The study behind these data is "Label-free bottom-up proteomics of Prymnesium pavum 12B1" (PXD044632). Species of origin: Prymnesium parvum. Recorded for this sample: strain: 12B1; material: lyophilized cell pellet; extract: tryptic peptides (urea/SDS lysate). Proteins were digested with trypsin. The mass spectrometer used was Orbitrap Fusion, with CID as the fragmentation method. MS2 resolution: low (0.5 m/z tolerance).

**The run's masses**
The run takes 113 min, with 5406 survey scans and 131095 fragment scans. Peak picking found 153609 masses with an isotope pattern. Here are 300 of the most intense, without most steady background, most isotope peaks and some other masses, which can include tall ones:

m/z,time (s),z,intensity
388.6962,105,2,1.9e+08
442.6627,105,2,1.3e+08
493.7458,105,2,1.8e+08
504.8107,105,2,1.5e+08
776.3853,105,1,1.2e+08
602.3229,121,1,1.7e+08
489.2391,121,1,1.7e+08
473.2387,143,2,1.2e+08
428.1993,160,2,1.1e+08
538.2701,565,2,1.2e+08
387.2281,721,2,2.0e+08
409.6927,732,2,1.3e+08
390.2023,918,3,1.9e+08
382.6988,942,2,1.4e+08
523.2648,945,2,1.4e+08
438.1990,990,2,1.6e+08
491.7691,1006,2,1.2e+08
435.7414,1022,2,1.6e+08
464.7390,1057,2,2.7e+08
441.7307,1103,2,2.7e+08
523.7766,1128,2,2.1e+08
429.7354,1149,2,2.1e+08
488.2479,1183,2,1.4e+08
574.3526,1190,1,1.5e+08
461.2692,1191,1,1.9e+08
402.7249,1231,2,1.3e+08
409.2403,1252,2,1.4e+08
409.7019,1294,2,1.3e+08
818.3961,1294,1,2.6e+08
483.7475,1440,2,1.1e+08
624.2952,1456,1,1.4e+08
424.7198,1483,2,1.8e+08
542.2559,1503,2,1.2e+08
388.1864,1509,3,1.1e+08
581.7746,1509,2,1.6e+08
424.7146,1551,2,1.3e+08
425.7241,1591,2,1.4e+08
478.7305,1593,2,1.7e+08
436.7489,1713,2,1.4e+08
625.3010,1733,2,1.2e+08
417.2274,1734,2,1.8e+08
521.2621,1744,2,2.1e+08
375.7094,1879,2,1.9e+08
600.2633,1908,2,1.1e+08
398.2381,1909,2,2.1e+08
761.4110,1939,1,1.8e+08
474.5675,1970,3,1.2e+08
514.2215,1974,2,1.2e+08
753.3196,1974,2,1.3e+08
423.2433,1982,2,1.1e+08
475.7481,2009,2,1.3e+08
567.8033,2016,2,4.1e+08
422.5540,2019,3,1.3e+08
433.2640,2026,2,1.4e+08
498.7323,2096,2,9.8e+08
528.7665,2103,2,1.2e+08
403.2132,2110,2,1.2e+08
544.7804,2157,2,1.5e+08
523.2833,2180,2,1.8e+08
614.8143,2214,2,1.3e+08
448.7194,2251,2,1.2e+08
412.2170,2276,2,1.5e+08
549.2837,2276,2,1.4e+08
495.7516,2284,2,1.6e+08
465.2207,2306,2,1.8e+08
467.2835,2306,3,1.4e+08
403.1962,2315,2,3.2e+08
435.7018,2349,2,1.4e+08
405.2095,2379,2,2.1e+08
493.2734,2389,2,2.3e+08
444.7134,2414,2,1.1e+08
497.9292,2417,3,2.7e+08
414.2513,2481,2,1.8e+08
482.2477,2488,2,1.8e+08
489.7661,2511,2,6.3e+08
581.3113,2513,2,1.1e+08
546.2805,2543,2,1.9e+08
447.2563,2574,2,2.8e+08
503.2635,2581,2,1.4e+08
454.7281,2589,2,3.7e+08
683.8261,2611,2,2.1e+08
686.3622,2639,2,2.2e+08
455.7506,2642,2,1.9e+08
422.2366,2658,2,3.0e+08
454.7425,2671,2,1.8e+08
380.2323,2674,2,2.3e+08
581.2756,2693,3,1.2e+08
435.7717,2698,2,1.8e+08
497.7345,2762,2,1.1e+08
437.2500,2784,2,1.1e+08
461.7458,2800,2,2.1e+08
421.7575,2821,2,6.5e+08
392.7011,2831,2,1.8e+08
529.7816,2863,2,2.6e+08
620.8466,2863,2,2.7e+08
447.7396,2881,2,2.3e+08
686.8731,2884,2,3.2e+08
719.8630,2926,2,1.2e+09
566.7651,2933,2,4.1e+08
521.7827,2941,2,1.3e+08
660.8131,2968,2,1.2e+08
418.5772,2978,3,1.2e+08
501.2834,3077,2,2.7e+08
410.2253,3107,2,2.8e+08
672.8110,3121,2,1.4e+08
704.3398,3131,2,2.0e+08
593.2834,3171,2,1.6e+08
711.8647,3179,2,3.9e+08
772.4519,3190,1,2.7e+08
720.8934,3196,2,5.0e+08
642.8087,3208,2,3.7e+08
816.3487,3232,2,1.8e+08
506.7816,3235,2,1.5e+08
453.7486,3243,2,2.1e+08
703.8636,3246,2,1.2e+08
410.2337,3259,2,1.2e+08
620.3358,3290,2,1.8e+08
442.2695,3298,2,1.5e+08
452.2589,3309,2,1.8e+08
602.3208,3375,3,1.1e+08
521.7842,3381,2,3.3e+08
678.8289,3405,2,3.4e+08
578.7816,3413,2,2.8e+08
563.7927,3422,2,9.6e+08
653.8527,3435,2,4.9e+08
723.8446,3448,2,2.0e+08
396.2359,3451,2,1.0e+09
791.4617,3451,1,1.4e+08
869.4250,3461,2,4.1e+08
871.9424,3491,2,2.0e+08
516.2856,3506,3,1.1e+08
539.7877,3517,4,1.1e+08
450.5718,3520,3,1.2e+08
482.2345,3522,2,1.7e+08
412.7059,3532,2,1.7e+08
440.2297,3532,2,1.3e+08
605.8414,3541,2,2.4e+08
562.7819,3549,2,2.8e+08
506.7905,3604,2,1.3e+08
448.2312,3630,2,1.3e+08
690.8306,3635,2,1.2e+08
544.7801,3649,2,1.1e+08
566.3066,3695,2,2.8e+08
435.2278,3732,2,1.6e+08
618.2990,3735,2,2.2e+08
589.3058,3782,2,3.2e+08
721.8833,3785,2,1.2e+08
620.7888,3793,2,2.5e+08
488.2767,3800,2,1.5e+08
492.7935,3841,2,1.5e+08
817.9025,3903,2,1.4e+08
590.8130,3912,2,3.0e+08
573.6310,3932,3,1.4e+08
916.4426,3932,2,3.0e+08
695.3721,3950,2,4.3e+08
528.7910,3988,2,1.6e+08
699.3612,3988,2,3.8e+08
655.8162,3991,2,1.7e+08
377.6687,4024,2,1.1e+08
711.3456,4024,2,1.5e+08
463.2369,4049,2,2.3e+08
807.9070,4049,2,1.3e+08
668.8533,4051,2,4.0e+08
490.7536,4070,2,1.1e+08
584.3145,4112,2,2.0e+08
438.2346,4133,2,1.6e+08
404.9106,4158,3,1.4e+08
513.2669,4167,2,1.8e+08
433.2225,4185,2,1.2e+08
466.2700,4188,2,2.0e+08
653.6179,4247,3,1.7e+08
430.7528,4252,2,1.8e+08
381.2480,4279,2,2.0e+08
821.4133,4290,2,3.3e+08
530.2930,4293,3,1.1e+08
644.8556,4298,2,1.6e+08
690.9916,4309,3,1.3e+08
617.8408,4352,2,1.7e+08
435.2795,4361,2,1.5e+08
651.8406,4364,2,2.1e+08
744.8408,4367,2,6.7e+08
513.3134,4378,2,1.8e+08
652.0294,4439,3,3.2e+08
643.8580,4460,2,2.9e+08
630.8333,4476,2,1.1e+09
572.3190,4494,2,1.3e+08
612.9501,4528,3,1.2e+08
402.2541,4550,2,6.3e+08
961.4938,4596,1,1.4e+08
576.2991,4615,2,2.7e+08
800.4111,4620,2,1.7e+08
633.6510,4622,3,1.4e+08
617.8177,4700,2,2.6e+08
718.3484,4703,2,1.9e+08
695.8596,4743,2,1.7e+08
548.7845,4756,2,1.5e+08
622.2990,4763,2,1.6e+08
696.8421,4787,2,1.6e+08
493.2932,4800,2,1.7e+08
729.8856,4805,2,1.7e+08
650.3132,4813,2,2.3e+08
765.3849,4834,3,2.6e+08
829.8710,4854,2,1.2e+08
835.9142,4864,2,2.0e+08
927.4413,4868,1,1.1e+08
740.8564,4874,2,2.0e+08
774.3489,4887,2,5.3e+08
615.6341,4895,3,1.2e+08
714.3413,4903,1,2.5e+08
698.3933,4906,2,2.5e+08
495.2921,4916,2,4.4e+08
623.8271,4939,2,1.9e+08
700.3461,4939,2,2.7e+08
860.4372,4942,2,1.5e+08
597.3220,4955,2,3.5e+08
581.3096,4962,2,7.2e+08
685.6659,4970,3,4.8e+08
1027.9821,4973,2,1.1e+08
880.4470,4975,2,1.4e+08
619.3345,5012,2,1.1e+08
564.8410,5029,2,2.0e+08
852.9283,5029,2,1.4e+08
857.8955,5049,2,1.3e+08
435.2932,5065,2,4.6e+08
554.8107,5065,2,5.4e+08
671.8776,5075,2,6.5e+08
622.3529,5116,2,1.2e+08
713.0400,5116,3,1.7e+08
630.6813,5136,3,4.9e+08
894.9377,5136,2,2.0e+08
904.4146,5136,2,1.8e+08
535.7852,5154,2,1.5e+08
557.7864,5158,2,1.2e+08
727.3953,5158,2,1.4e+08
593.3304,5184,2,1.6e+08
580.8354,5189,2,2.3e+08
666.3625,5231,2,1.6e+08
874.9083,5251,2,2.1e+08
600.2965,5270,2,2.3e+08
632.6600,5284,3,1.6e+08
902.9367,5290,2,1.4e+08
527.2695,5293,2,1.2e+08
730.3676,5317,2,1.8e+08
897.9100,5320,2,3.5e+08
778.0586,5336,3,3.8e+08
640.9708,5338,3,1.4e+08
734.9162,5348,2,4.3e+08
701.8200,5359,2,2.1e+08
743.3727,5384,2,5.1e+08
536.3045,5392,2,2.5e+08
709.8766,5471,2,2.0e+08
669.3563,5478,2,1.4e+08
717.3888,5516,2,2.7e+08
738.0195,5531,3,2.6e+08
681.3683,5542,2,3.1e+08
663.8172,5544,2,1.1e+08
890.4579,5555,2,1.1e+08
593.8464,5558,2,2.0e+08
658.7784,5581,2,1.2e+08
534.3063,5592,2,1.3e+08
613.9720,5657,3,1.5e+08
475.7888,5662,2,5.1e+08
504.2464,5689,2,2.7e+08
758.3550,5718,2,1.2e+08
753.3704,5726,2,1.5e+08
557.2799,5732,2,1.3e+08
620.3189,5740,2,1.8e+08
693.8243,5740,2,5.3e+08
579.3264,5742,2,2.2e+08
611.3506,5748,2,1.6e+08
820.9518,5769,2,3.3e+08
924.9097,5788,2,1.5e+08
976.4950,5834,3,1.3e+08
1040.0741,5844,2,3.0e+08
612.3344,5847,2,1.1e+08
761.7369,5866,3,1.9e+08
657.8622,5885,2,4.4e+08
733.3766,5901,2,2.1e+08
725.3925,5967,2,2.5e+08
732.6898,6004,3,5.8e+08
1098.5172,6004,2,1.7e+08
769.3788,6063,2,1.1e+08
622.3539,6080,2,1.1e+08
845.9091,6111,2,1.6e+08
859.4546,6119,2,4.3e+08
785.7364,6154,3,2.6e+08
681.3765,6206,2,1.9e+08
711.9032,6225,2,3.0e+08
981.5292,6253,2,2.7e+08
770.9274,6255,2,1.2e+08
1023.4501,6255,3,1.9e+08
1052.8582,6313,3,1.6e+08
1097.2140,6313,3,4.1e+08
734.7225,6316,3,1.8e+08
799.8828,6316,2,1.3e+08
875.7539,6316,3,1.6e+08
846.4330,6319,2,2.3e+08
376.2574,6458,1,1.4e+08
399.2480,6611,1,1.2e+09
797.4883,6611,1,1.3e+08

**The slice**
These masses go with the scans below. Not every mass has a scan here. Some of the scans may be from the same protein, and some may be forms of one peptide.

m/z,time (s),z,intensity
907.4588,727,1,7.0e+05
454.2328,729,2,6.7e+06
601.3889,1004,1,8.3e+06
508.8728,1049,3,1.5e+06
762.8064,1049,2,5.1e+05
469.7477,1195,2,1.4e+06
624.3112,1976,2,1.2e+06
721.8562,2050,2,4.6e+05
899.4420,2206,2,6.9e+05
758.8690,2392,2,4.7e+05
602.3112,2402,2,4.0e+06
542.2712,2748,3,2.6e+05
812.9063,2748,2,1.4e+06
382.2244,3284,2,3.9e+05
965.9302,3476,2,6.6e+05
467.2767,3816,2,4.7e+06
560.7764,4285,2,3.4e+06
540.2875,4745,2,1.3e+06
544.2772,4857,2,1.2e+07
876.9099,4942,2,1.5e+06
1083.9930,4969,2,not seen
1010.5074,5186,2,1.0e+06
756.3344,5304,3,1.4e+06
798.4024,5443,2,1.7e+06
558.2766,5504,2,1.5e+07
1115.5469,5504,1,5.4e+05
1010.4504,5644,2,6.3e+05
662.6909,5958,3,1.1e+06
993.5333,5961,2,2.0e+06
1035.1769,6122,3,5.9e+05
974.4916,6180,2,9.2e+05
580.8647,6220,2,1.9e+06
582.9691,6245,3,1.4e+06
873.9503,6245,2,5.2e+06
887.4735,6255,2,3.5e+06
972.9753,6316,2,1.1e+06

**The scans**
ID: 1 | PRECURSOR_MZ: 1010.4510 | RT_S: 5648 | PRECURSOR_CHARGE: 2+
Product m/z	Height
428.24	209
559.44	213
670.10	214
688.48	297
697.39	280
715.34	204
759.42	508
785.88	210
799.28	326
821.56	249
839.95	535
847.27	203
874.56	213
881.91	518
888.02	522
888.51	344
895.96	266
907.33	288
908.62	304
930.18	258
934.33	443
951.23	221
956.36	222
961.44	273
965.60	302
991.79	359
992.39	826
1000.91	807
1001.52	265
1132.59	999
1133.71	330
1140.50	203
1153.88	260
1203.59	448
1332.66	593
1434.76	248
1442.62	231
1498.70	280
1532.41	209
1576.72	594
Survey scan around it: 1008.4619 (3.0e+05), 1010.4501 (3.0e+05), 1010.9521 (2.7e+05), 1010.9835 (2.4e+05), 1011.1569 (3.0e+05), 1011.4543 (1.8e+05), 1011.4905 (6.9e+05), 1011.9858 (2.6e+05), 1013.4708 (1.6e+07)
Peak identities: {"y5 or b5": 559.44, "y6 or b6": 688.48, "y7": 759.42, "b7-H2O": 799.28, "y15²⁺": 881.91, "y8 or b8": 888.51, "precursor-H2O²⁺": 1001.52, "y10": 1132.59, "y10 M+1": 1133.71, "y11": 1203.59, "y12": 1332.66, "b14": 1532.41, "y14": 1576.72}
Assignment: SAVWDEEADEEAEAEVLK - 0.99

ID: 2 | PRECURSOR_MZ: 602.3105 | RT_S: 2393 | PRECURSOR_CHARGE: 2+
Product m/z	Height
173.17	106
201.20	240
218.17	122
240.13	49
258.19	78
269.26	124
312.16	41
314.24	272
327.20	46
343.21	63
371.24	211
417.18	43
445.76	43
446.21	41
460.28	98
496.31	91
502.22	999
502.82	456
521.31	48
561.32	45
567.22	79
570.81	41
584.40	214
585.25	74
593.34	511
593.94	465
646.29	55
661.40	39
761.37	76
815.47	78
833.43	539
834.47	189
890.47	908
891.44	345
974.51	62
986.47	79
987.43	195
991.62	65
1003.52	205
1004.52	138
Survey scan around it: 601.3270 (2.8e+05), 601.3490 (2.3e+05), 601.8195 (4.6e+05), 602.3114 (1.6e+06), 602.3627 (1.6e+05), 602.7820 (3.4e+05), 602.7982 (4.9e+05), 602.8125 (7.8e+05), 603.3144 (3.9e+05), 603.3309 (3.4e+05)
Peak identities: {"a2": 173.17, "b2": 201.20, "y2": 218.17, "b3": 314.24, "a4": 343.21, "b4": 371.24, "y8²⁺": 417.18, "y9²⁺": 445.76, "y10²⁺": 502.22, "y5": 521.31, "precursor-H2O²⁺": 593.34, "y8-H2O": 815.47, "y8": 833.43, "y8 M+1": 834.47, "y9": 890.47, "y9 M+1": 891.44, "y10": 1003.52, "y10 M+1": 1004.52}
Assignment: SLLGPTNTSDAK - 0.90

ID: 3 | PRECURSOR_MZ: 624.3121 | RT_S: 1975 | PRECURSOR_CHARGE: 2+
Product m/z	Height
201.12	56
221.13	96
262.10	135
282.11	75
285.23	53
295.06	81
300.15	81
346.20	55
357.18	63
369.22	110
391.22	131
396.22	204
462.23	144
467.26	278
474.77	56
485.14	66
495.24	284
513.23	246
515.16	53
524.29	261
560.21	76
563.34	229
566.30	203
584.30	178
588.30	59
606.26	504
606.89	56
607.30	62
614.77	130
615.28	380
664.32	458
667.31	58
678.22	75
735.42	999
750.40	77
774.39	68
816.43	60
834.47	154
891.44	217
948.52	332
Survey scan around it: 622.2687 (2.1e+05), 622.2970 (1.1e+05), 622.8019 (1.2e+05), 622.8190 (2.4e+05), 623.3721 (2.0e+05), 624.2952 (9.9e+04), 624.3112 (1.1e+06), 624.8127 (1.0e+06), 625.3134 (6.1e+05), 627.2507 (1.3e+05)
Peak identities: {"b2": 201.12, "y2": 262.10, "b3-H2O": 282.11, "b3": 300.15, "b4": 357.18, "y3": 391.22, "b5-H2O": 396.22, "y4": 462.23, "y10²⁺": 474.77, "b6-H2O": 495.24, "b6": 513.23, "y11²⁺": 524.29, "y5": 563.34, "b7-H2O": 566.30, "b7": 584.30, "precursor-H2O²⁺": 615.28, "y6": 664.32, "b8-H2O": 667.31, "y7": 735.42, "y8-H2O": 816.43, "y8": 834.47, "y9": 891.44, "y10": 948.52}
Assignment: EAVGGVATTAESR - 0.99

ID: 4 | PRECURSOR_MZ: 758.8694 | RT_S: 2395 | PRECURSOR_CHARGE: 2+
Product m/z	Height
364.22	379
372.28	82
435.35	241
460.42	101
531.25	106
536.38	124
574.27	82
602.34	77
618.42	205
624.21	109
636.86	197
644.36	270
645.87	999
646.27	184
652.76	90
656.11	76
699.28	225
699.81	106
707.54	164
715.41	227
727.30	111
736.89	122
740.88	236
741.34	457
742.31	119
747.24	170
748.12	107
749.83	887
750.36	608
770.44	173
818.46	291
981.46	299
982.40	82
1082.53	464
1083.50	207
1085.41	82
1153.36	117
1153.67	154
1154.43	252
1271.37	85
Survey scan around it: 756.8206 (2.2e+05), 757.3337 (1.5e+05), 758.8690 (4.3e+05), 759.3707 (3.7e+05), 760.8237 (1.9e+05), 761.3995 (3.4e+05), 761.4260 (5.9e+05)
Peak identities: {"b3": 364.22, "b4": 435.35, "b5": 536.38, "y6": 618.42, "y12²⁺": 645.87, "b6": 699.28, "y7": 747.24, "y7 M+1": 748.12, "precursor-H2O²⁺": 749.83, "b7": 770.44, "y8": 818.46, "y9": 981.46, "y9 M+1": 982.40, "y10": 1082.53, "y10 M+1": 1083.50, "y11": 1153.67}
Assignment: LLHATYAEGADEAR - 0.99

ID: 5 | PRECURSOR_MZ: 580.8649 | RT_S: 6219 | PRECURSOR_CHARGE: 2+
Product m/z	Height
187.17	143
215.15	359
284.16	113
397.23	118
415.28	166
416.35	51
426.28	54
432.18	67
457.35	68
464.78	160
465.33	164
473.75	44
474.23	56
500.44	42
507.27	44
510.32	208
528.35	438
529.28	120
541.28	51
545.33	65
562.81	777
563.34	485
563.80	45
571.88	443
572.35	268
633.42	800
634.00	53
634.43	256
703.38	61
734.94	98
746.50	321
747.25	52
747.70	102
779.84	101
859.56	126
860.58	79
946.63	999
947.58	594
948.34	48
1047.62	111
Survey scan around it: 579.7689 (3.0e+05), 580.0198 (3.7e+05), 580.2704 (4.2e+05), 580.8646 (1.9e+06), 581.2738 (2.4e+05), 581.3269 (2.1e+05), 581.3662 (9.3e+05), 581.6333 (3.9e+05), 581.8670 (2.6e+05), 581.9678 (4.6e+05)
Peak identities: {"a2": 187.17, "b2": 215.15, "b3-H2O": 284.16, "b4-H2O": 397.23, "b4": 415.28, "b4 M+1": 416.35, "y8-H2O²⁺": 464.78, "y8²⁺": 473.75, "a5": 500.44, "b5-H2O": 510.32, "b5": 528.35, "b5 M+1": 529.28, "precursor-H2O²⁺": 571.88, "y5": 633.42, "y6": 746.50, "y7": 859.56, "y7 M+1": 860.58, "y8": 946.63, "y8 M+1": 947.58, "y9": 1047.62}
Assignment: ITSLLPLYLK - 0.99

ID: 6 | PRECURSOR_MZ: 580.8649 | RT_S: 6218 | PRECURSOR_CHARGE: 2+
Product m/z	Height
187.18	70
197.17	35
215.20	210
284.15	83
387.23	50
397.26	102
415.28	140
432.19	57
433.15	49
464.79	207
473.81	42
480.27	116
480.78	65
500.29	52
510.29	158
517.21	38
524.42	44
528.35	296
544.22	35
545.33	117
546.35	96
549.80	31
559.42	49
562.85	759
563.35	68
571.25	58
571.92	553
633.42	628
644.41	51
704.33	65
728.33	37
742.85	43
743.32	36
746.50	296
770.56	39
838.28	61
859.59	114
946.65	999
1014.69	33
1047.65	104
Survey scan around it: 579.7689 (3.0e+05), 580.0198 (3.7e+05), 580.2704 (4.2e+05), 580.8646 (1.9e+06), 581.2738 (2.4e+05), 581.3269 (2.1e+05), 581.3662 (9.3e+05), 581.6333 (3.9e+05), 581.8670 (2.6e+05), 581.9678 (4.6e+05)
The same precursor as scan 5 and at about the same time. The peaks in common include scan 5's b4, b5, y5, y6, y7, y8, y8²⁺ and y9.
Peak identities: {"a2": 187.18, "b2-H2O": 197.17, "b2": 215.20, "b3-H2O": 284.15, "a4": 387.23, "b4-H2O": 397.26, "b4": 415.28, "y8-H2O²⁺": 464.79, "y8²⁺": 473.81, "a5": 500.29, "b5-H2O": 510.29, "y9²⁺": 524.42, "b5": 528.35, "precursor-H2O²⁺": 571.92, "y5": 633.42, "y6": 746.50, "y7": 859.59, "y8": 946.65, "b9": 1014.69, "y9": 1047.65}
Assignment: ITSLLPLYLK - 0.99

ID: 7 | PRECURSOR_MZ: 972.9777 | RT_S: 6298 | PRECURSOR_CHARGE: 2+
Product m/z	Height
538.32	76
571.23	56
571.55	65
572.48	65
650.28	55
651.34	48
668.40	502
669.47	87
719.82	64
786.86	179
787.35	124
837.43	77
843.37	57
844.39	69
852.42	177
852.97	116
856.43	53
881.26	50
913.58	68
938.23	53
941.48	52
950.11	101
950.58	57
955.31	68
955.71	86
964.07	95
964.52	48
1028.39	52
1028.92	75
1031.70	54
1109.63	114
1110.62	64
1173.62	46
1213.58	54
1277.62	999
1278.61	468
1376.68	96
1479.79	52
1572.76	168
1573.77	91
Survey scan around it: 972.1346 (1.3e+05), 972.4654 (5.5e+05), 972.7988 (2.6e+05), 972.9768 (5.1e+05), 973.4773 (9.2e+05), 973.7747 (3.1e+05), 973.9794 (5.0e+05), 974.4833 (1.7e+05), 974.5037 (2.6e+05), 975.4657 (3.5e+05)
Peak identities: {"b6-H2O": 650.28, "b6": 668.40, "b6 M+1": 669.47, "y14²⁺": 786.86, "y15²⁺": 852.42, "precursor-H2O²⁺": 964.07, "y9": 1109.63, "y9 M+1": 1110.62, "y11": 1277.62, "y11 M+1": 1278.61, "y12": 1376.68, "y14": 1572.76, "y14 M+1": 1573.77}
Assignment: LQMPVVPAPM(ox)FDEALDR - 0.90

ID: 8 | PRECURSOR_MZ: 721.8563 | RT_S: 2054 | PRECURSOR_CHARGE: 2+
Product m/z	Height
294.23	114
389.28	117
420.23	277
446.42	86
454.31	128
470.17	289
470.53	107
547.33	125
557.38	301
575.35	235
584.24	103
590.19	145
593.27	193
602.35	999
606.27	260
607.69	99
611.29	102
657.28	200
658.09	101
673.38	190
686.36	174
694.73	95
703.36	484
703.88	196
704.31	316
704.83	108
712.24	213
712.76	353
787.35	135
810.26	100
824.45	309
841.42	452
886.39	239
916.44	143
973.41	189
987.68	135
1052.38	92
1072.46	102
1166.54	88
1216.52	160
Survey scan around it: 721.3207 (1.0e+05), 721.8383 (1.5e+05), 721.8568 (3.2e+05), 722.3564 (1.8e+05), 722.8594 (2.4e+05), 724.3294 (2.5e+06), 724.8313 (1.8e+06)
Peak identities: {"y6-H2O": 584.24, "y6": 602.35, "y7": 673.38, "precursor-H2O²⁺": 712.76, "y8": 787.35, "b8-NH3": 824.45, "b8": 841.42, "y9": 916.44, "y12": 1216.52}
Assignment: LLNDAENAPPSSSK - 0.90

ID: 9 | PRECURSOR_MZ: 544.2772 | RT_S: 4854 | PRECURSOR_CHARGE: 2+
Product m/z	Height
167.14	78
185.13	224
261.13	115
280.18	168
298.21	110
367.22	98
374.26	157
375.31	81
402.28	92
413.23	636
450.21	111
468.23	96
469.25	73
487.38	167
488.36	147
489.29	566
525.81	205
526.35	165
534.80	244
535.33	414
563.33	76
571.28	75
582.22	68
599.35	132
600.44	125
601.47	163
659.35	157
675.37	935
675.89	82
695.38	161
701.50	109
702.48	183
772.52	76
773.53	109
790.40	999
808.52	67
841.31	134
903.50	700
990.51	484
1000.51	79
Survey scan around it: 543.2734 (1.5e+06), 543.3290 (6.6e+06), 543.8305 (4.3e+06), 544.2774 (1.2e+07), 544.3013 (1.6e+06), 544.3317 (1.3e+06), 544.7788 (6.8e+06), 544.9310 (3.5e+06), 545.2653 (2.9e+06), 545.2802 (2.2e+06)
Peak identities: {"b2-H2O": 167.14, "b2": 185.13, "b3-H2O": 280.18, "b3": 298.21, "y3": 402.28, "b4": 413.23, "y4": 489.29, "precursor-H2O²⁺": 535.33, "a5": 571.28, "b5-NH3": 582.22, "b5": 599.35, "y5": 675.37, "y6": 790.40, "y7": 903.50, "y8": 990.51}
Assignment: PSIDWSNLR - 0.90

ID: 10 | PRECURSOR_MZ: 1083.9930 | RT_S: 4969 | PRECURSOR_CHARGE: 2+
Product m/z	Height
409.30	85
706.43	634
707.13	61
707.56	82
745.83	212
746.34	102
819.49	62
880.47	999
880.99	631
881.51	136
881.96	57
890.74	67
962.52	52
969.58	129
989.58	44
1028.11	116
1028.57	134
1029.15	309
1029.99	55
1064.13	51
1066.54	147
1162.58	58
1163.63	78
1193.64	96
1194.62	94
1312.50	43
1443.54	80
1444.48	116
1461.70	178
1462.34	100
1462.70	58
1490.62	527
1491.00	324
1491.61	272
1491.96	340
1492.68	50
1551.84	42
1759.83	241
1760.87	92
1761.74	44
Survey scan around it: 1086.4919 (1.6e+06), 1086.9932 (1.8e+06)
Peak identities: {"y3": 409.30, "y6": 706.43, "y7": 819.49, "y8": 890.74, "y20²⁺": 962.52, "y11": 1163.63, "b16-H2O": 1443.54, "b16-NH3": 1444.48, "b16": 1461.70}
Assignment: ENQSSAGGSDASGEALPSISFR - 0.90

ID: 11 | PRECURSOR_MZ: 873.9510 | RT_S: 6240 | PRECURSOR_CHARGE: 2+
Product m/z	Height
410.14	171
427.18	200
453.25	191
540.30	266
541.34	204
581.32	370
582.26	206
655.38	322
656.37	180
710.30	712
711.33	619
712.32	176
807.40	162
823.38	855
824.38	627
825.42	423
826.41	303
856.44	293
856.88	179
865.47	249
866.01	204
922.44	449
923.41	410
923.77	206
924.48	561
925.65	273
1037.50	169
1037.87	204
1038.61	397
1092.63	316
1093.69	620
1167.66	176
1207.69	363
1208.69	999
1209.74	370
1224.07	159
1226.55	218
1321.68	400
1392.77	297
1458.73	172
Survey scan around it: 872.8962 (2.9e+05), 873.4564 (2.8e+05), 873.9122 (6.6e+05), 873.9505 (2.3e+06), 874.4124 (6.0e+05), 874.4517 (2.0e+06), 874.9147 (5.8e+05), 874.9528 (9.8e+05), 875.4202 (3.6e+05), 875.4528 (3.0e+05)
Peak identities: {"b5-NH3": 410.14, "b5": 427.18, "y3": 453.25, "b6": 540.30, "y4": 581.32, "b7": 655.38, "b7 M+1": 656.37, "y5": 710.30, "b9-H2O": 807.40, "y6": 823.38, "y7": 922.44, "b10": 924.48, "b10 M+1": 925.65, "b11": 1037.50, "y9": 1092.63, "y10": 1207.69}
Assignment: GGLQAIDGLVIEQYDR - 0.99

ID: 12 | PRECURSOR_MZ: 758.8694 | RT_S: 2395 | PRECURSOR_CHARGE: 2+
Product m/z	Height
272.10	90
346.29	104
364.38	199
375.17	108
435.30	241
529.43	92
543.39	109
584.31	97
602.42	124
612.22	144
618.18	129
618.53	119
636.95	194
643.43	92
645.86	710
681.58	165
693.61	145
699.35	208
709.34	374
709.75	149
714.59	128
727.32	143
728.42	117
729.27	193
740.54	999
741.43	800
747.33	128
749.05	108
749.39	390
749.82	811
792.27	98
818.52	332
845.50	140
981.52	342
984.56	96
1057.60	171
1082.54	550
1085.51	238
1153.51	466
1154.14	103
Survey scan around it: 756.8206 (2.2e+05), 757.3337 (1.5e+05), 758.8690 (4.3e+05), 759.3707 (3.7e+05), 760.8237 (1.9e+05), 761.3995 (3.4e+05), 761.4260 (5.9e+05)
Same precursor as scan 4 and at about the same time. Recurring here: scan 4's b6, y6, y7, y8, y9, y10, y11 and y12²⁺.
Peak identities: {"b3-H2O": 346.29, "b3": 364.38, "y3": 375.17, "b4": 435.30, "y5-H2O": 543.39, "y6": 618.18, "y12²⁺": 645.86, "b6-H2O": 681.58, "b6": 699.35, "y7-H2O": 729.27, "y7": 747.33, "precursor-H2O²⁺": 749.82, "y8": 818.52, "y9": 981.52, "y10": 1082.54, "y11": 1153.51}
Assignment: LLHATYAEGADEAR - 0.99

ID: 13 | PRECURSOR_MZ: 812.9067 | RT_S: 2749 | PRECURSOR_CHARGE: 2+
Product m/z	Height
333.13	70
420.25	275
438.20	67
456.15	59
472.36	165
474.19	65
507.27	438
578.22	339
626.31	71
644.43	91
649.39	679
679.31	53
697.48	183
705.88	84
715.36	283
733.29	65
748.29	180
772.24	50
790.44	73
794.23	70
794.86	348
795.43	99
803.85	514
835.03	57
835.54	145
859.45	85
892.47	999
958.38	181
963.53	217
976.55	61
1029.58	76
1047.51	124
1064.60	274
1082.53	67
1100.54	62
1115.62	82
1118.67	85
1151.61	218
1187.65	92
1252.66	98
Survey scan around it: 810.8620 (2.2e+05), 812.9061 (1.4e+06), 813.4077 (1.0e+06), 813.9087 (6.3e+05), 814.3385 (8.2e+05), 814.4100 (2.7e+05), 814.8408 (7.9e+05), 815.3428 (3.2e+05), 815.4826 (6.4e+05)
Peak identities: {"y3": 333.13, "y4": 420.25, "b5-H2O": 456.15, "b5": 474.19, "y5": 507.27, "y6": 578.22, "b7-H2O": 644.43, "y7": 649.39, "y16²⁺": 705.88, "b8-H2O": 715.36, "b8": 733.29, "y8": 748.29, "b9": 790.44, "precursor-H2O²⁺": 803.85, "y9": 835.54, "b10-H2O": 859.45, "y10": 892.47, "y11": 963.53, "b11": 976.55, "b12-H2O": 1029.58, "b12 or y12-NH3": 1047.51, "y12": 1064.60, "b13-H2O": 1100.54, "b13": 1118.67, "y13": 1151.61, "b14-H2O": 1187.65, "y14": 1252.66}
Assignment: TLSATSTAGSVAASSGTR - 0.99

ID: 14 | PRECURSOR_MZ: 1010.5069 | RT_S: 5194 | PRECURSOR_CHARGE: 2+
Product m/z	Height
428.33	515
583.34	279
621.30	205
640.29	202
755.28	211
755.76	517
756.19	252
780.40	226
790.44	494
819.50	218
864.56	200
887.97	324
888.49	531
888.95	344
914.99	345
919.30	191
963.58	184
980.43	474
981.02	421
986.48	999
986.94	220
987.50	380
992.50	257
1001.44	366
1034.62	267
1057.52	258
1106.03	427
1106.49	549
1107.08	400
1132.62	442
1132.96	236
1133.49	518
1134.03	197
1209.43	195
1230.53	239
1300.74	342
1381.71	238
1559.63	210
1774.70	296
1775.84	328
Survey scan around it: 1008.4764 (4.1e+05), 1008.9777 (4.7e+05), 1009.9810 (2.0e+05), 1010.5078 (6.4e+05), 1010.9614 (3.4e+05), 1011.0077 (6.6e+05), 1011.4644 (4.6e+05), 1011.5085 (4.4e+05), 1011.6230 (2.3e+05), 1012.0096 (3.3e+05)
Peak identities: {"b5": 621.30, "y15²⁺": 780.40, "y8": 790.44, "b8": 963.58, "y10": 986.48, "precursor-H2O²⁺": 1001.44, "b9": 1034.62, "y11": 1057.52, "b11": 1230.53, "y13": 1300.74, "y14-H2O": 1381.71, "y15": 1559.63, "b17": 1774.70, "b17 M+1": 1775.84}
Assignment: IALYC(cam)VQDAPVGGESTLAR - 0.90

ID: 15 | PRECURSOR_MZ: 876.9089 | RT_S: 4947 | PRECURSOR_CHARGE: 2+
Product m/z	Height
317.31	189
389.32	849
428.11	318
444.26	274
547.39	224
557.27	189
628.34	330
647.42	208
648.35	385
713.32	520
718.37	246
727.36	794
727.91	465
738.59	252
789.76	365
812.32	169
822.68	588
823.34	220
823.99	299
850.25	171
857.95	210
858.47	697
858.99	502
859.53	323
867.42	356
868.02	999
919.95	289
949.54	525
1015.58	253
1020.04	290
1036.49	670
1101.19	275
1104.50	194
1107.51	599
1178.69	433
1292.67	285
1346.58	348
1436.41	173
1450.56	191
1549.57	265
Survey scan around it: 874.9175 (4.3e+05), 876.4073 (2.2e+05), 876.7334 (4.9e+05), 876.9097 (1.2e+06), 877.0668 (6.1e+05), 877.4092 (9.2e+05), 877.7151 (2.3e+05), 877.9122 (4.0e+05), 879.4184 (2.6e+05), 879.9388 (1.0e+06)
Peak identities: {"y3": 317.31, "b5-NH3": 444.26, "y5": 547.39, "b6-H2O": 557.27, "b7-H2O": 628.34, "y15²⁺": 789.76, "precursor-H2O²⁺": 868.02, "y8": 949.54, "y9": 1036.49, "y10": 1107.51, "y11": 1178.69, "y12": 1292.67, "b14": 1436.41, "y14": 1450.56, "b15": 1549.57}
Assignment: SSQGTNAASSEWMVLGK - 0.99

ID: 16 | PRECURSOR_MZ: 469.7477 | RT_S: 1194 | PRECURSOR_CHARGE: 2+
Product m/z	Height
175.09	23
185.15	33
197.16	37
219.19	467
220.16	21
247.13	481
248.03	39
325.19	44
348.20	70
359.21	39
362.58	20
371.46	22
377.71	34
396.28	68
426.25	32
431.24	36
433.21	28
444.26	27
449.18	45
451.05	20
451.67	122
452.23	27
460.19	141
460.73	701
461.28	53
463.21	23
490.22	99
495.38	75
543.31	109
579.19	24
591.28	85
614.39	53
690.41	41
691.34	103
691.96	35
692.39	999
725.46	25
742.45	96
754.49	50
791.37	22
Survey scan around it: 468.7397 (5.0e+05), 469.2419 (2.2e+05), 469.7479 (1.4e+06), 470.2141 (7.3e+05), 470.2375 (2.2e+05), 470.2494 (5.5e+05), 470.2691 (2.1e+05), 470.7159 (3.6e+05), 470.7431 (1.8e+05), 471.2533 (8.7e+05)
Peak identities: {"a2": 219.19, "b2": 247.13, "b3": 348.20, "y9²⁺": 396.28, "b4-H2O": 431.24, "y5": 433.21, "b4": 449.18, "precursor-H2O²⁺": 460.73, "y6": 490.22, "y7": 591.28, "y8": 692.39, "y9": 791.37}
Assignment: FVTTGSAAGK - 0.99

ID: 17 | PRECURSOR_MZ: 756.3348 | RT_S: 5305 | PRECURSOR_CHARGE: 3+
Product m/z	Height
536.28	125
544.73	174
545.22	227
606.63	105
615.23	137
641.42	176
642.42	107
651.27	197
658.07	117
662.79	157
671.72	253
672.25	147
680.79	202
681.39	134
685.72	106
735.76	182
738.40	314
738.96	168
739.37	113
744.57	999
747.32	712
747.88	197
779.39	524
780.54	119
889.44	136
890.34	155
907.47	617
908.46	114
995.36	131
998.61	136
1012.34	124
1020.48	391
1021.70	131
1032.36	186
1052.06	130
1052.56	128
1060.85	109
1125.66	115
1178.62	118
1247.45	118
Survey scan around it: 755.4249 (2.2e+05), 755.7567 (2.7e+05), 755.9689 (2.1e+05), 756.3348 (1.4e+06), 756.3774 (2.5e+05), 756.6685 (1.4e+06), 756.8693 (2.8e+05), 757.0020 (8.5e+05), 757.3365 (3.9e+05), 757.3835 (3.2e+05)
Peak identities: {"y4": 536.28, "b10²⁺": 545.22, "b12-H2O²⁺": 615.23, "y5": 651.27, "b13-H2O²⁺": 671.72, "b13²⁺": 680.79, "b14-H2O²⁺": 735.76, "b14²⁺": 744.57, "y6": 779.39, "y6 M+1": 780.54, "y7-H2O": 889.44, "a8 or y7-NH3": 890.34, "y7": 907.47, "y7 M+1": 908.46, "b18-H2O²⁺ or y18²⁺": 995.36, "y8": 1020.48, "b9": 1032.36, "b19-H2O²⁺": 1052.06, "b19²⁺": 1060.85, "y10": 1178.62, "b12": 1247.45}
Assignment: YDHDGSGWNGGTLQQDFELK - 0.99

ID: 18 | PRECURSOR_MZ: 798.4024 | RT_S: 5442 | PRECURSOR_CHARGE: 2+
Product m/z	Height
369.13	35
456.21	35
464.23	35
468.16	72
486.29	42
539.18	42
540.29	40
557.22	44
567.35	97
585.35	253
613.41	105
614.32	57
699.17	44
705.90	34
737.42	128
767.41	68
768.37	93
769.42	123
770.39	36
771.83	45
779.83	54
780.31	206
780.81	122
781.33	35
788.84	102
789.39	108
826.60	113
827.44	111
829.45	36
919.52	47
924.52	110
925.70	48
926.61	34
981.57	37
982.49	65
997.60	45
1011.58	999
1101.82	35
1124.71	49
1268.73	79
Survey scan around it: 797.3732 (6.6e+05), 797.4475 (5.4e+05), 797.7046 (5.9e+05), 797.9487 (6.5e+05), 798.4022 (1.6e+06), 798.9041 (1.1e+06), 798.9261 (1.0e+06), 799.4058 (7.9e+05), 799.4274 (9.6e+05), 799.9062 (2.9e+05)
Peak identities: {"b6-H2O": 567.35, "b6": 585.35, "y7": 767.41, "precursor-H2O²⁺": 789.39, "b8": 829.45, "y9": 1011.58, "y10": 1124.71, "y12": 1268.73}
Assignment: VVESGLPFGTEGFTR - 0.90

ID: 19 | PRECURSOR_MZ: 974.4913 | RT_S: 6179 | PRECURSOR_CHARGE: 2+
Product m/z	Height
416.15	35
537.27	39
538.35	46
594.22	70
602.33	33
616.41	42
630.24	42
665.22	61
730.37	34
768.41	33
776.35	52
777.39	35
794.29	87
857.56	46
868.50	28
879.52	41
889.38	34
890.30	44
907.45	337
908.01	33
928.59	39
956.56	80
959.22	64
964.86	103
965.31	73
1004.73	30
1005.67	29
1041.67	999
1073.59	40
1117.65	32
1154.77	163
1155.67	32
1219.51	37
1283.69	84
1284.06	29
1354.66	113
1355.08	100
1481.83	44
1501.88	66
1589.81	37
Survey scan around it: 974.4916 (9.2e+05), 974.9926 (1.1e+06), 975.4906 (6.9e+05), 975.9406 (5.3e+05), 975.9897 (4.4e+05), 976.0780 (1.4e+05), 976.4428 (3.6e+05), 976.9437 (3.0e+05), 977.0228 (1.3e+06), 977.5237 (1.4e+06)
Peak identities: {"b5": 594.22, "b6": 665.22, "b7-H2O": 776.35, "b7": 794.29, "y9": 857.56, "a8": 879.52, "b8-H2O": 889.38, "b8-NH3": 890.30, "b8": 907.45, "b9": 1004.73, "y11": 1041.67, "b10-H2O": 1073.59, "y12": 1154.77, "y12 M+1": 1155.67, "b12": 1219.51, "y13": 1283.69, "y14": 1354.66, "y15": 1501.88, "b16": 1589.81}
Assignment: C(cam)SQAFAELPSGADAIALVK - 0.99

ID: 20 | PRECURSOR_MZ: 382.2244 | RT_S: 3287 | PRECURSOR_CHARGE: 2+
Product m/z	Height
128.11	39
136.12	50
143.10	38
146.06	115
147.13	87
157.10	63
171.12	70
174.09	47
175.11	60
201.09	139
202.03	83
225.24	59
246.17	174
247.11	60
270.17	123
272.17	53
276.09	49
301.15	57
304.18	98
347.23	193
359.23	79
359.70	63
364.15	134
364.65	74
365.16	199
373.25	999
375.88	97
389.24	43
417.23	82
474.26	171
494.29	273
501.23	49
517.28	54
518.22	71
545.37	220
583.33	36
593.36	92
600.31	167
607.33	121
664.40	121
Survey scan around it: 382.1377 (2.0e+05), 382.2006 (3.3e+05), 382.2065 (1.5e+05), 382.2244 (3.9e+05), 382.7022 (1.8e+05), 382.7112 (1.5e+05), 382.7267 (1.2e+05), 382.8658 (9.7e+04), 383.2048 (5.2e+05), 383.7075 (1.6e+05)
Peak identities: {"y1": 175.11, "b3": 270.17, "y2": 276.09, "y5²⁺": 304.18, "y3": 347.23, "precursor-H2O²⁺": 373.25, "a4": 389.24, "b4": 417.23, "y4": 494.29, "y5": 607.33, "y6": 664.40}
Assignment: VGLFATR - 0.99

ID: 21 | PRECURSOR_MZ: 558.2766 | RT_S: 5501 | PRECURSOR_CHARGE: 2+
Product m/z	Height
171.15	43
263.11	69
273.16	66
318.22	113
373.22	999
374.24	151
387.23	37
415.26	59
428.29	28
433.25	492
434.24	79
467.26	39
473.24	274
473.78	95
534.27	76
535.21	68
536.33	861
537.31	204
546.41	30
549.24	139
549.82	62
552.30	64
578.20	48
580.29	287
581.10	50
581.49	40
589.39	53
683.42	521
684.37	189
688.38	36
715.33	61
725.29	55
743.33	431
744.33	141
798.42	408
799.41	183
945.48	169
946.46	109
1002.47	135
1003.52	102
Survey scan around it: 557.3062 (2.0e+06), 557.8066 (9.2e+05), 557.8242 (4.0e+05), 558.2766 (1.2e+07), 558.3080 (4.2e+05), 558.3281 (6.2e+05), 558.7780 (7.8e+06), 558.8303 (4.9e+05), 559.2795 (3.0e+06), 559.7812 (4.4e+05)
Peak identities: {"b2": 171.15, "b3": 318.22, "y3": 373.22, "y3 M+1": 374.24, "b4-H2O": 415.26, "b4": 433.25, "b4 M+1": 434.24, "y7²⁺": 473.24, "y4": 536.33, "y4 M+1": 537.31, "precursor-H2O²⁺": 549.24, "a5": 552.30, "b5": 580.29, "b5 M+1": 581.10, "y5": 683.42, "y5 M+1": 684.37, "a6": 715.33, "b6-H2O": 725.29, "b6": 743.33, "b6 M+1": 744.33, "y6": 798.42, "y6 M+1": 799.41, "y7": 945.48, "y7 M+1": 946.46, "y8": 1002.47, "y8 M+1": 1003.52}
Assignment: LGFDFYPTR - 0.99

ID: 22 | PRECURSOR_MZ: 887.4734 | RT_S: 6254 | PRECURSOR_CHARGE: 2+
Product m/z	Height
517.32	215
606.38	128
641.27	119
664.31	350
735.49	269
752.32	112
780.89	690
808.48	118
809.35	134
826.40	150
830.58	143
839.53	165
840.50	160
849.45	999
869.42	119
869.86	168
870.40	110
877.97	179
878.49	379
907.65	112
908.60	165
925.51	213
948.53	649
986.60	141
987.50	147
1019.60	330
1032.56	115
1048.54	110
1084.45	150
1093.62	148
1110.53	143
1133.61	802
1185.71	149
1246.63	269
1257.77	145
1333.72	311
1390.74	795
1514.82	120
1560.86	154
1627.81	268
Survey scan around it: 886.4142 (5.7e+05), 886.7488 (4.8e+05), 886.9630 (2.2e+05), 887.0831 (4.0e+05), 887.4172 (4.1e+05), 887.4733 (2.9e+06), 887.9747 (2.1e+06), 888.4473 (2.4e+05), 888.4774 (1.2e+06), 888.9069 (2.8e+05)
Peak identities: {"y4": 517.32, "b7": 641.27, "y5": 664.31, "y6": 735.49, "y14²⁺": 752.32, "y15²⁺": 780.89, "b9-H2O": 808.48, "b9-NH3": 809.35, "b9": 826.40, "y16²⁺": 830.58, "y7": 849.45, "precursor-H2O²⁺": 878.49, "b10": 925.51, "y8": 948.53, "y9": 1019.60, "b12-NH3": 1093.62, "b12": 1110.53, "y10": 1133.61, "y11": 1246.63, "b13": 1257.77, "y12": 1333.72, "y13": 1390.74, "b15": 1514.82, "y15": 1560.86, "b16": 1627.81}
Assignment: NVGLGSLNAVNAFQEIK - 0.99

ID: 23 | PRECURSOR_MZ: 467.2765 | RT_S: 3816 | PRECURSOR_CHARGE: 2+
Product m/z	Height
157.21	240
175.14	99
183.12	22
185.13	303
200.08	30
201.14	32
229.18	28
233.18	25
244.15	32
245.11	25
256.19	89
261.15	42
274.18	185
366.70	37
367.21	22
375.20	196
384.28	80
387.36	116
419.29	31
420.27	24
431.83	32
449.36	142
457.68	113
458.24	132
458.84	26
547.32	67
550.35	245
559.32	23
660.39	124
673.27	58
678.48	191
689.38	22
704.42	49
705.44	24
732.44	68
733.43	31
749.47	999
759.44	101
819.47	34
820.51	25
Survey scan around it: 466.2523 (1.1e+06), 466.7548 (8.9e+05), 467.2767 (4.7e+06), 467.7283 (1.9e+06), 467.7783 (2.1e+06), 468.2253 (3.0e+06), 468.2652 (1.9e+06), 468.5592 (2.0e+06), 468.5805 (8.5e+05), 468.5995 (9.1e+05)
Peak identities: {"a2 or y1-H2O": 157.21, "y1": 175.14, "b2": 185.13, "b3": 256.19, "y2": 274.18, "y6²⁺": 375.20, "y3": 387.36, "b4": 419.29, "precursor-H2O²⁺": 458.24, "b5": 547.32, "b6": 660.39, "y5": 678.48, "y6-NH3": 732.44, "y6-NH3 M+1": 733.43, "y6": 749.47, "b7": 759.44}
Assignment: SPAYKLVR - 0.50 or AALQYLVR - 0.35

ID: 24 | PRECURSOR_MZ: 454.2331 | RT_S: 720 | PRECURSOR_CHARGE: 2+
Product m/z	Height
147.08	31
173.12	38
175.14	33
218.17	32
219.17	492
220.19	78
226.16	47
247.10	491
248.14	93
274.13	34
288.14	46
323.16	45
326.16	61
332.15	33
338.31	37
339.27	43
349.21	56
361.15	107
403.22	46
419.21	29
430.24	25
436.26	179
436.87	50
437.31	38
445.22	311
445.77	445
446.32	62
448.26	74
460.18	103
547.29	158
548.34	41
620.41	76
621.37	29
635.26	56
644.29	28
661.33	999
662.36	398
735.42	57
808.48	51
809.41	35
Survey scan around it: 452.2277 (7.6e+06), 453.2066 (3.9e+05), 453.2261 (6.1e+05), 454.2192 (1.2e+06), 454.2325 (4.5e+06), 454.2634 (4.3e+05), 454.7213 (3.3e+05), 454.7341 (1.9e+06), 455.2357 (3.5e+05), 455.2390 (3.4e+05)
Peak identities: {"y1": 147.08, "y2": 218.17, "a2": 219.17, "b2": 247.10, "y6²⁺": 274.13, "y3": 332.15, "b3": 361.15, "y4": 403.22, "b4-H2O": 430.24, "precursor-H2O²⁺": 445.22, "b4": 448.26, "y5": 460.18, "y6": 547.29, "y7-NH3": 644.29, "y7": 661.33, "y7 M+1": 662.36, "y8": 808.48}
Assignment: VFNSGANAK - 0.99

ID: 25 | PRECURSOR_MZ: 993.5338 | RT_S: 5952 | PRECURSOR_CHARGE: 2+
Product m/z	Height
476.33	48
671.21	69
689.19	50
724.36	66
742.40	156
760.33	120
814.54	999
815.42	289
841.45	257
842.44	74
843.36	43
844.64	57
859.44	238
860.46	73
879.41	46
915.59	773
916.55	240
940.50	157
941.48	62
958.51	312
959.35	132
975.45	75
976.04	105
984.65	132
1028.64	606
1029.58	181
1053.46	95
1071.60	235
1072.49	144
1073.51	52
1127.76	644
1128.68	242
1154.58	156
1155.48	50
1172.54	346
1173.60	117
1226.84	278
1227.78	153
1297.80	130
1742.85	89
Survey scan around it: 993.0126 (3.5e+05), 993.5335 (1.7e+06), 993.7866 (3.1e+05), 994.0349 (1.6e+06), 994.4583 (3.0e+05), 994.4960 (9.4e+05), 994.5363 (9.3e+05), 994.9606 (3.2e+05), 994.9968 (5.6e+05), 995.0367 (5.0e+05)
Peak identities: {"y4": 476.33, "b7-H2O": 671.21, "b7": 689.19, "b8-H2O": 742.40, "b8": 760.33, "y7": 814.54, "y7 M+1": 815.42, "b9-H2O": 841.45, "b9": 859.44, "b9 M+1": 860.46, "y17²⁺": 879.41, "y8": 915.59, "y8 M+1": 916.55, "b10-H2O": 940.50, "b10": 958.51, "b10 M+1": 959.35, "precursor-H2O²⁺": 984.65, "y9": 1028.64, "y9 M+1": 1029.58, "b11-H2O": 1053.46, "b11": 1071.60, "b11 M+1": 1072.49, "y10": 1127.76, "y10 M+1": 1128.68, "b12-H2O": 1154.58, "b12-H2O M+1": 1155.48, "b12": 1172.54, "b12 M+1": 1173.60, "y11": 1226.84, "y11 M+1": 1227.78, "y12": 1297.80}
Assignment: EVAAC(cam)GTAVVLTPIQSLTR - 0.90

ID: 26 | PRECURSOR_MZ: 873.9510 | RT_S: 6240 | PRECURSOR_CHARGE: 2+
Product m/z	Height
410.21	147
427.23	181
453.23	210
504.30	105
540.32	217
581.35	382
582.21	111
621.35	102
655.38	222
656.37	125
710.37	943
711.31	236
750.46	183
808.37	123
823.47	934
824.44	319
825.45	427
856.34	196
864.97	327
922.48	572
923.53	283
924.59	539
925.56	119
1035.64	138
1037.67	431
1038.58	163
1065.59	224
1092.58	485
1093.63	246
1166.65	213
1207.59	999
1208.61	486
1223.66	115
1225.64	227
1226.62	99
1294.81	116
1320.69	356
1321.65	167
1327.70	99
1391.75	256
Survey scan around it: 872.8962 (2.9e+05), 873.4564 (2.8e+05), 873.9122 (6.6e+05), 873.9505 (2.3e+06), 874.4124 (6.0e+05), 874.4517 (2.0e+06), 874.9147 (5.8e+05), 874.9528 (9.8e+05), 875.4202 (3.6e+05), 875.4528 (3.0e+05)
The same precursor as scan 11 and at about the same time. Recurring here: that scan's b11, y3, y4, y5, y6, y7, y9 and y10.
Peak identities: {"b5-NH3": 410.21, "b5": 427.23, "y3": 453.23, "b6": 540.32, "y4": 581.35, "y4 M+1": 582.21, "b7": 655.38, "b7 M+1": 656.37, "y5": 710.37, "y5 M+1": 711.31, "y6": 823.47, "y6 M+1": 824.44, "b9": 825.45, "precursor-H2O²⁺": 864.97, "y7": 922.48, "y7 M+1": 923.53, "b10": 924.59, "b10 M+1": 925.56, "y8": 1035.64, "b11": 1037.67, "b11 M+1": 1038.58, "y9": 1092.58, "y9 M+1": 1093.63, "b12": 1166.65, "y10": 1207.59, "y10 M+1": 1208.61, "b13": 1294.81, "y11": 1320.69, "y11 M+1": 1321.65, "y12": 1391.75}
Assignment: GGLQAIDGLVIEQYDR - 0.99

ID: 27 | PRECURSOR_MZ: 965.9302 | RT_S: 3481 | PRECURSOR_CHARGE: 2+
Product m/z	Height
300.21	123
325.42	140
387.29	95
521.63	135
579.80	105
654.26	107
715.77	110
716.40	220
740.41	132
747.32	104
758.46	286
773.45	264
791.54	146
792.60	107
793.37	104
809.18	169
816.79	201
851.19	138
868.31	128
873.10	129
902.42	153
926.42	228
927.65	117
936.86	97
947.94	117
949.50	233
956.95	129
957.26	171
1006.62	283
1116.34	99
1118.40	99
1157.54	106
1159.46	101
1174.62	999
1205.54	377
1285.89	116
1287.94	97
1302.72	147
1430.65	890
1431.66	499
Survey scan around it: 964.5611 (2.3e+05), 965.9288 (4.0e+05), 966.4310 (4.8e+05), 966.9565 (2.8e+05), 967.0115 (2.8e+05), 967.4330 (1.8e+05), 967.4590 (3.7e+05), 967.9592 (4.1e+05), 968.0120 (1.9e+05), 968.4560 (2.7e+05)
Peak identities: {"b3": 300.21, "b4": 387.29, "y14²⁺": 715.77, "y6": 747.32, "y17²⁺": 873.10, "precursor-H2O²⁺": 957.26, "y10": 1118.40, "y11": 1205.54, "y14": 1430.65, "y14 M+1": 1431.66}
Assignment: DALSNPGASGNEADQLDEK - 0.90

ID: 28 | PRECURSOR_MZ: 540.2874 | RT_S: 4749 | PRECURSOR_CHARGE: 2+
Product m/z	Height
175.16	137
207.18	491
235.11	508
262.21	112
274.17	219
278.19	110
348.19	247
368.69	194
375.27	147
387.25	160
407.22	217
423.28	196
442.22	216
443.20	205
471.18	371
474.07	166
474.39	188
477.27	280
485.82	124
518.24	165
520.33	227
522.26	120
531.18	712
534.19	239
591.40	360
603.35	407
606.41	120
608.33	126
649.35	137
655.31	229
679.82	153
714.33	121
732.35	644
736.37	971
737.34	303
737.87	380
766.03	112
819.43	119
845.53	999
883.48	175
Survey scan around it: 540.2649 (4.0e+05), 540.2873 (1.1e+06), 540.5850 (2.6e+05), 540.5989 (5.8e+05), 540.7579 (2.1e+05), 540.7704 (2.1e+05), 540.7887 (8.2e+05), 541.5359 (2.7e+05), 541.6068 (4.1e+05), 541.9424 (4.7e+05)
Peak identities: {"y1": 175.16, "a2": 207.18, "b2": 235.11, "y2": 274.17, "b3": 348.19, "y3": 387.25, "y7²⁺": 423.28, "y4": 474.39, "b4": 477.27, "precursor-H2O²⁺": 531.18, "y5": 603.35, "b5": 606.41, "y6-H2O": 714.33, "y6": 732.35, "y7": 845.53}
Assignment: SFLEESIVR - 0.99

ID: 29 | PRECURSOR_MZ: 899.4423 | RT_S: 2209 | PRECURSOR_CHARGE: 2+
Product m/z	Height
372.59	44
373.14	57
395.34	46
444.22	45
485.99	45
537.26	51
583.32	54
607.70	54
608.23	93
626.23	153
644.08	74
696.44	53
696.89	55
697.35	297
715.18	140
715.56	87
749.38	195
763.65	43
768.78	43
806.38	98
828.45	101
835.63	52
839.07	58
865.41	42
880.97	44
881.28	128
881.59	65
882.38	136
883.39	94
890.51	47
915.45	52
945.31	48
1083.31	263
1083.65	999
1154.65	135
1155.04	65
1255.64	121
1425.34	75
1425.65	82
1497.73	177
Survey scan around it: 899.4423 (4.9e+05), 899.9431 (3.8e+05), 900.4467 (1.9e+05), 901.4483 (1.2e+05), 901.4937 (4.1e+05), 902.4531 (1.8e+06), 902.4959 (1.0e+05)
Peak identities: no assignments
Assignment: unknown

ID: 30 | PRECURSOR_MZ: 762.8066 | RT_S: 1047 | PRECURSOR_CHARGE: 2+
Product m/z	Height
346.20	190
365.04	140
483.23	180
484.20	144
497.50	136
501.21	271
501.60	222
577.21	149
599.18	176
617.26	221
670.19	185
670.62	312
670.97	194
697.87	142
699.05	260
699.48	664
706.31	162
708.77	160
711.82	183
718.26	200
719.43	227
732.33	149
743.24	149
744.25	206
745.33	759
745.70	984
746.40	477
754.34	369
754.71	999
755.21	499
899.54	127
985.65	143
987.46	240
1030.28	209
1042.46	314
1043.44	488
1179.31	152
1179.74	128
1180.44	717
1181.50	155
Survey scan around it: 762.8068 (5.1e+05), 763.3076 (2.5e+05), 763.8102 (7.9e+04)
Peak identities: {"b3": 346.20, "b4": 483.23, "a6": 599.18, "y12²⁺": 670.62, "precursor-NH3²⁺": 754.71, "y9": 985.65, "y10": 1042.46, "y11": 1179.31}
Assignment: NAC(cam)HGSDSAESYAR - 0.90

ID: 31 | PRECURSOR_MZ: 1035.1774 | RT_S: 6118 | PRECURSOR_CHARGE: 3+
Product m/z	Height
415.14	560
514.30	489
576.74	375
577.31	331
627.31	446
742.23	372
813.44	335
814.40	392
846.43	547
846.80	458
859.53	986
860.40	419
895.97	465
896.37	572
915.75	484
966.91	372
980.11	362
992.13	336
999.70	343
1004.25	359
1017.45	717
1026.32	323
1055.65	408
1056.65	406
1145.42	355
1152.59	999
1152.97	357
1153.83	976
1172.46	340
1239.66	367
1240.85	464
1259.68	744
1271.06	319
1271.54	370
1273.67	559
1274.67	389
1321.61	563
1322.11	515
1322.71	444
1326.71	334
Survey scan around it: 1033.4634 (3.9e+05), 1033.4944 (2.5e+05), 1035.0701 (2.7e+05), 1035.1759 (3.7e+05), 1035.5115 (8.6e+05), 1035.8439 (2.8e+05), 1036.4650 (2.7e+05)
Peak identities: {"y16²⁺": 915.75, "y9": 1055.65, "b16": 1145.42, "y10": 1152.59, "y22²⁺": 1172.46, "y11": 1239.66, "b17": 1273.67, "b17 M+1": 1274.67, "y27²⁺": 1321.61, "y12": 1326.71}
Assignment: AGGFGAGGGGAAGDAAKPFVC(cam)SSPPEEILTVVR as its M+1 isotope - 0.90

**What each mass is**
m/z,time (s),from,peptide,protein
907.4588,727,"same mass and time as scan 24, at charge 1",VFNSGANAK,Branched-chain-amino-acid transaminase (A0AB34K0Y0)
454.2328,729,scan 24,VFNSGANAK,Branched-chain-amino-acid transaminase (A0AB34K0Y0)
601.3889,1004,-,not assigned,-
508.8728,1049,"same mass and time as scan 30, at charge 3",NAC(cam)HGSDSAESYAR,Nucleoside diphosphate kinase-like domain-containing protein (A0AB34ISE4)
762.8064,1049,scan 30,NAC(cam)HGSDSAESYAR,Nucleoside diphosphate kinase-like domain-containing protein (A0AB34ISE4)
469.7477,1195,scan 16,FVTTGSAAGK,Deoxyribodipyrimidine photo-lyase (A0AB34K582)
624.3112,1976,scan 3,EAVGGVATTAESR,Fimbrin (A0AB34JL97)
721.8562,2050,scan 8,LLNDAENAPPSSSK,3-hydroxyisobutyryl-coenzyme A hydrolase (A0AB34K3N7)
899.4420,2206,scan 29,not assigned,-
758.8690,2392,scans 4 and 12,LLHATYAEGADEAR,3-hydroxyisobutyryl-coenzyme A hydrolase (A0AB34K3N7)
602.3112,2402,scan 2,SLLGPTNTSDAK,Nucleoside diphosphate kinase-like domain-containing protein (A0AB34ISE4)
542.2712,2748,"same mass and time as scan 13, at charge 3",TLSATSTAGSVAASSGTR,"Alpha,alpha-trehalose-phosphate synthase (UDP-forming) (A0AB34K7J9)"
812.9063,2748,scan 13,TLSATSTAGSVAASSGTR,"Alpha,alpha-trehalose-phosphate synthase (UDP-forming) (A0AB34K7J9)"
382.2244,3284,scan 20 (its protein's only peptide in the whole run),VGLFATR,TsaA-like domain-containing protein (A0AB34IDF9) (rests on one peptide)
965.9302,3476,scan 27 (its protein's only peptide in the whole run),DALSNPGASGNEADQLDEK,Uncharacterized protein (A0AB34J546) (rests on one peptide)
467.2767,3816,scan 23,SPAYKLVR (uncertain),"Uncharacterized protein (A0AB34J5W7), if the peptide is right"
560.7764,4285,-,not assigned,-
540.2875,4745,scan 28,SFLEESIVR,Deoxyribodipyrimidine photo-lyase (A0AB34K582)
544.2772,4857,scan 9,PSIDWSNLR,Transketolase-like pyrimidine-binding domain-containing protein (A0AB34ISY3)
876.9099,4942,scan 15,SSQGTNAASSEWMVLGK,Nucleoside diphosphate kinase-like domain-containing protein (A0AB34ISE4)
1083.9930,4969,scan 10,ENQSSAGGSDASGEALPSISFR,"Alpha,alpha-trehalose-phosphate synthase (UDP-forming) (A0AB34K7J9)"
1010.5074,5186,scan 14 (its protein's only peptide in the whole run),IALYC(cam)VQDAPVGGESTLAR,TauD/TfdA-like domain-containing protein (A0AB34IYC8) (rests on one peptide)
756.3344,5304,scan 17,YDHDGSGWNGGTLQQDFELK,Branched-chain-amino-acid transaminase (A0AB34K0Y0)
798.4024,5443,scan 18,VVESGLPFGTEGFTR,SAM-dependent MTase RsmB/NOP-type domain-containing protein (A0AB34JXY7)
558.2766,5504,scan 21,LGFDFYPTR,Branched-chain-amino-acid transaminase (A0AB34K0Y0)
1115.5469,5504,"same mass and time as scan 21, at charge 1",LGFDFYPTR,Branched-chain-amino-acid transaminase (A0AB34K0Y0)
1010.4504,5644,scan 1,SAVWDEEADEEAEAEVLK,3-hydroxyisobutyryl-coenzyme A hydrolase (A0AB34K3N7)
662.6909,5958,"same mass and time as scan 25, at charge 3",EVAAC(cam)GTAVVLTPIQSLTR,Branched-chain-amino-acid transaminase (A0AB34K0Y0)
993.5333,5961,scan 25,EVAAC(cam)GTAVVLTPIQSLTR,Branched-chain-amino-acid transaminase (A0AB34K0Y0)
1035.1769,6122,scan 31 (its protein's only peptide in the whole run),AGGFGAGGGGAAGDAAKPFVC(cam)SSPPEEILTVVR as its M+1 isotope,TauD/TfdA-like domain-containing protein (A0AB34IYC8) (rests on one peptide)
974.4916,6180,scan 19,C(cam)SQAFAELPSGADAIALVK,Nucleoside diphosphate kinase-like domain-containing protein (A0AB34ISE4)
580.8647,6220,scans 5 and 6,ITSLLPLYLK,Deoxyribodipyrimidine photo-lyase (A0AB34K582)
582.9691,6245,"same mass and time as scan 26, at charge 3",GGLQAIDGLVIEQYDR,Branched-chain-amino-acid transaminase (A0AB34K0Y0)
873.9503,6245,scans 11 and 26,GGLQAIDGLVIEQYDR,Branched-chain-amino-acid transaminase (A0AB34K0Y0)
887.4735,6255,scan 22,NVGLGSLNAVNAFQEIK,Nucleoside diphosphate kinase-like domain-containing protein (A0AB34ISE4)
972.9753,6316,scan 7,LQMPVVPAPM(ox)FDEALDR,Branched-chain-amino-acid transaminase (A0AB34K0Y0)

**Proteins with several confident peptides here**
- Scans 1, 4, 8 and 12: 3 peptides of 3-hydroxyisobutyryl-coenzyme A hydrolase (AB1Y20_009378, A0AB34K3N7). These scans cover residues 253-266 and 306-337 of its 344 residues.
- Scans 2, 15, 19, 22 and 30: 5 peptides of Nucleoside diphosphate kinase-like domain-containing protein (AB1Y20_010493, A0AB34ISE4). These scans cover residues 353-364, 382-395, 554-572, 644-660 and 747-763 of its 827 residues.
- Scans 5, 6, 16 and 28: 3 peptides of Deoxyribodipyrimidine photo-lyase (AB1Y20_000031, A0AB34K582). These scans cover residues 179-188, 302-310 and 474-483 of its 505 residues.
- Scans 7, 11, 17, 21, 24, 25 and 26: 6 peptides of Branched-chain-amino-acid transaminase (AB1Y20_015676, A0AB34K0Y0). These scans cover residues 26-34, 39-58, 88-96, 105-121, 175-190 and 294-312 of its 356 residues.
- Scans 10 and 13: 2 peptides of Alpha,alpha-trehalose-phosphate synthase (UDP-forming) (AB1Y20_000127, A0AB34K7J9). These scans cover residues 193-210 and 1199-1220 of its 1435 residues.
- Scans 14 and 31: 2 peptides of TauD/TfdA-like domain-containing protein (AB1Y20_007650, A0AB34IYC8). These scans cover residues 91-123 and 232-250 of its 438 residues.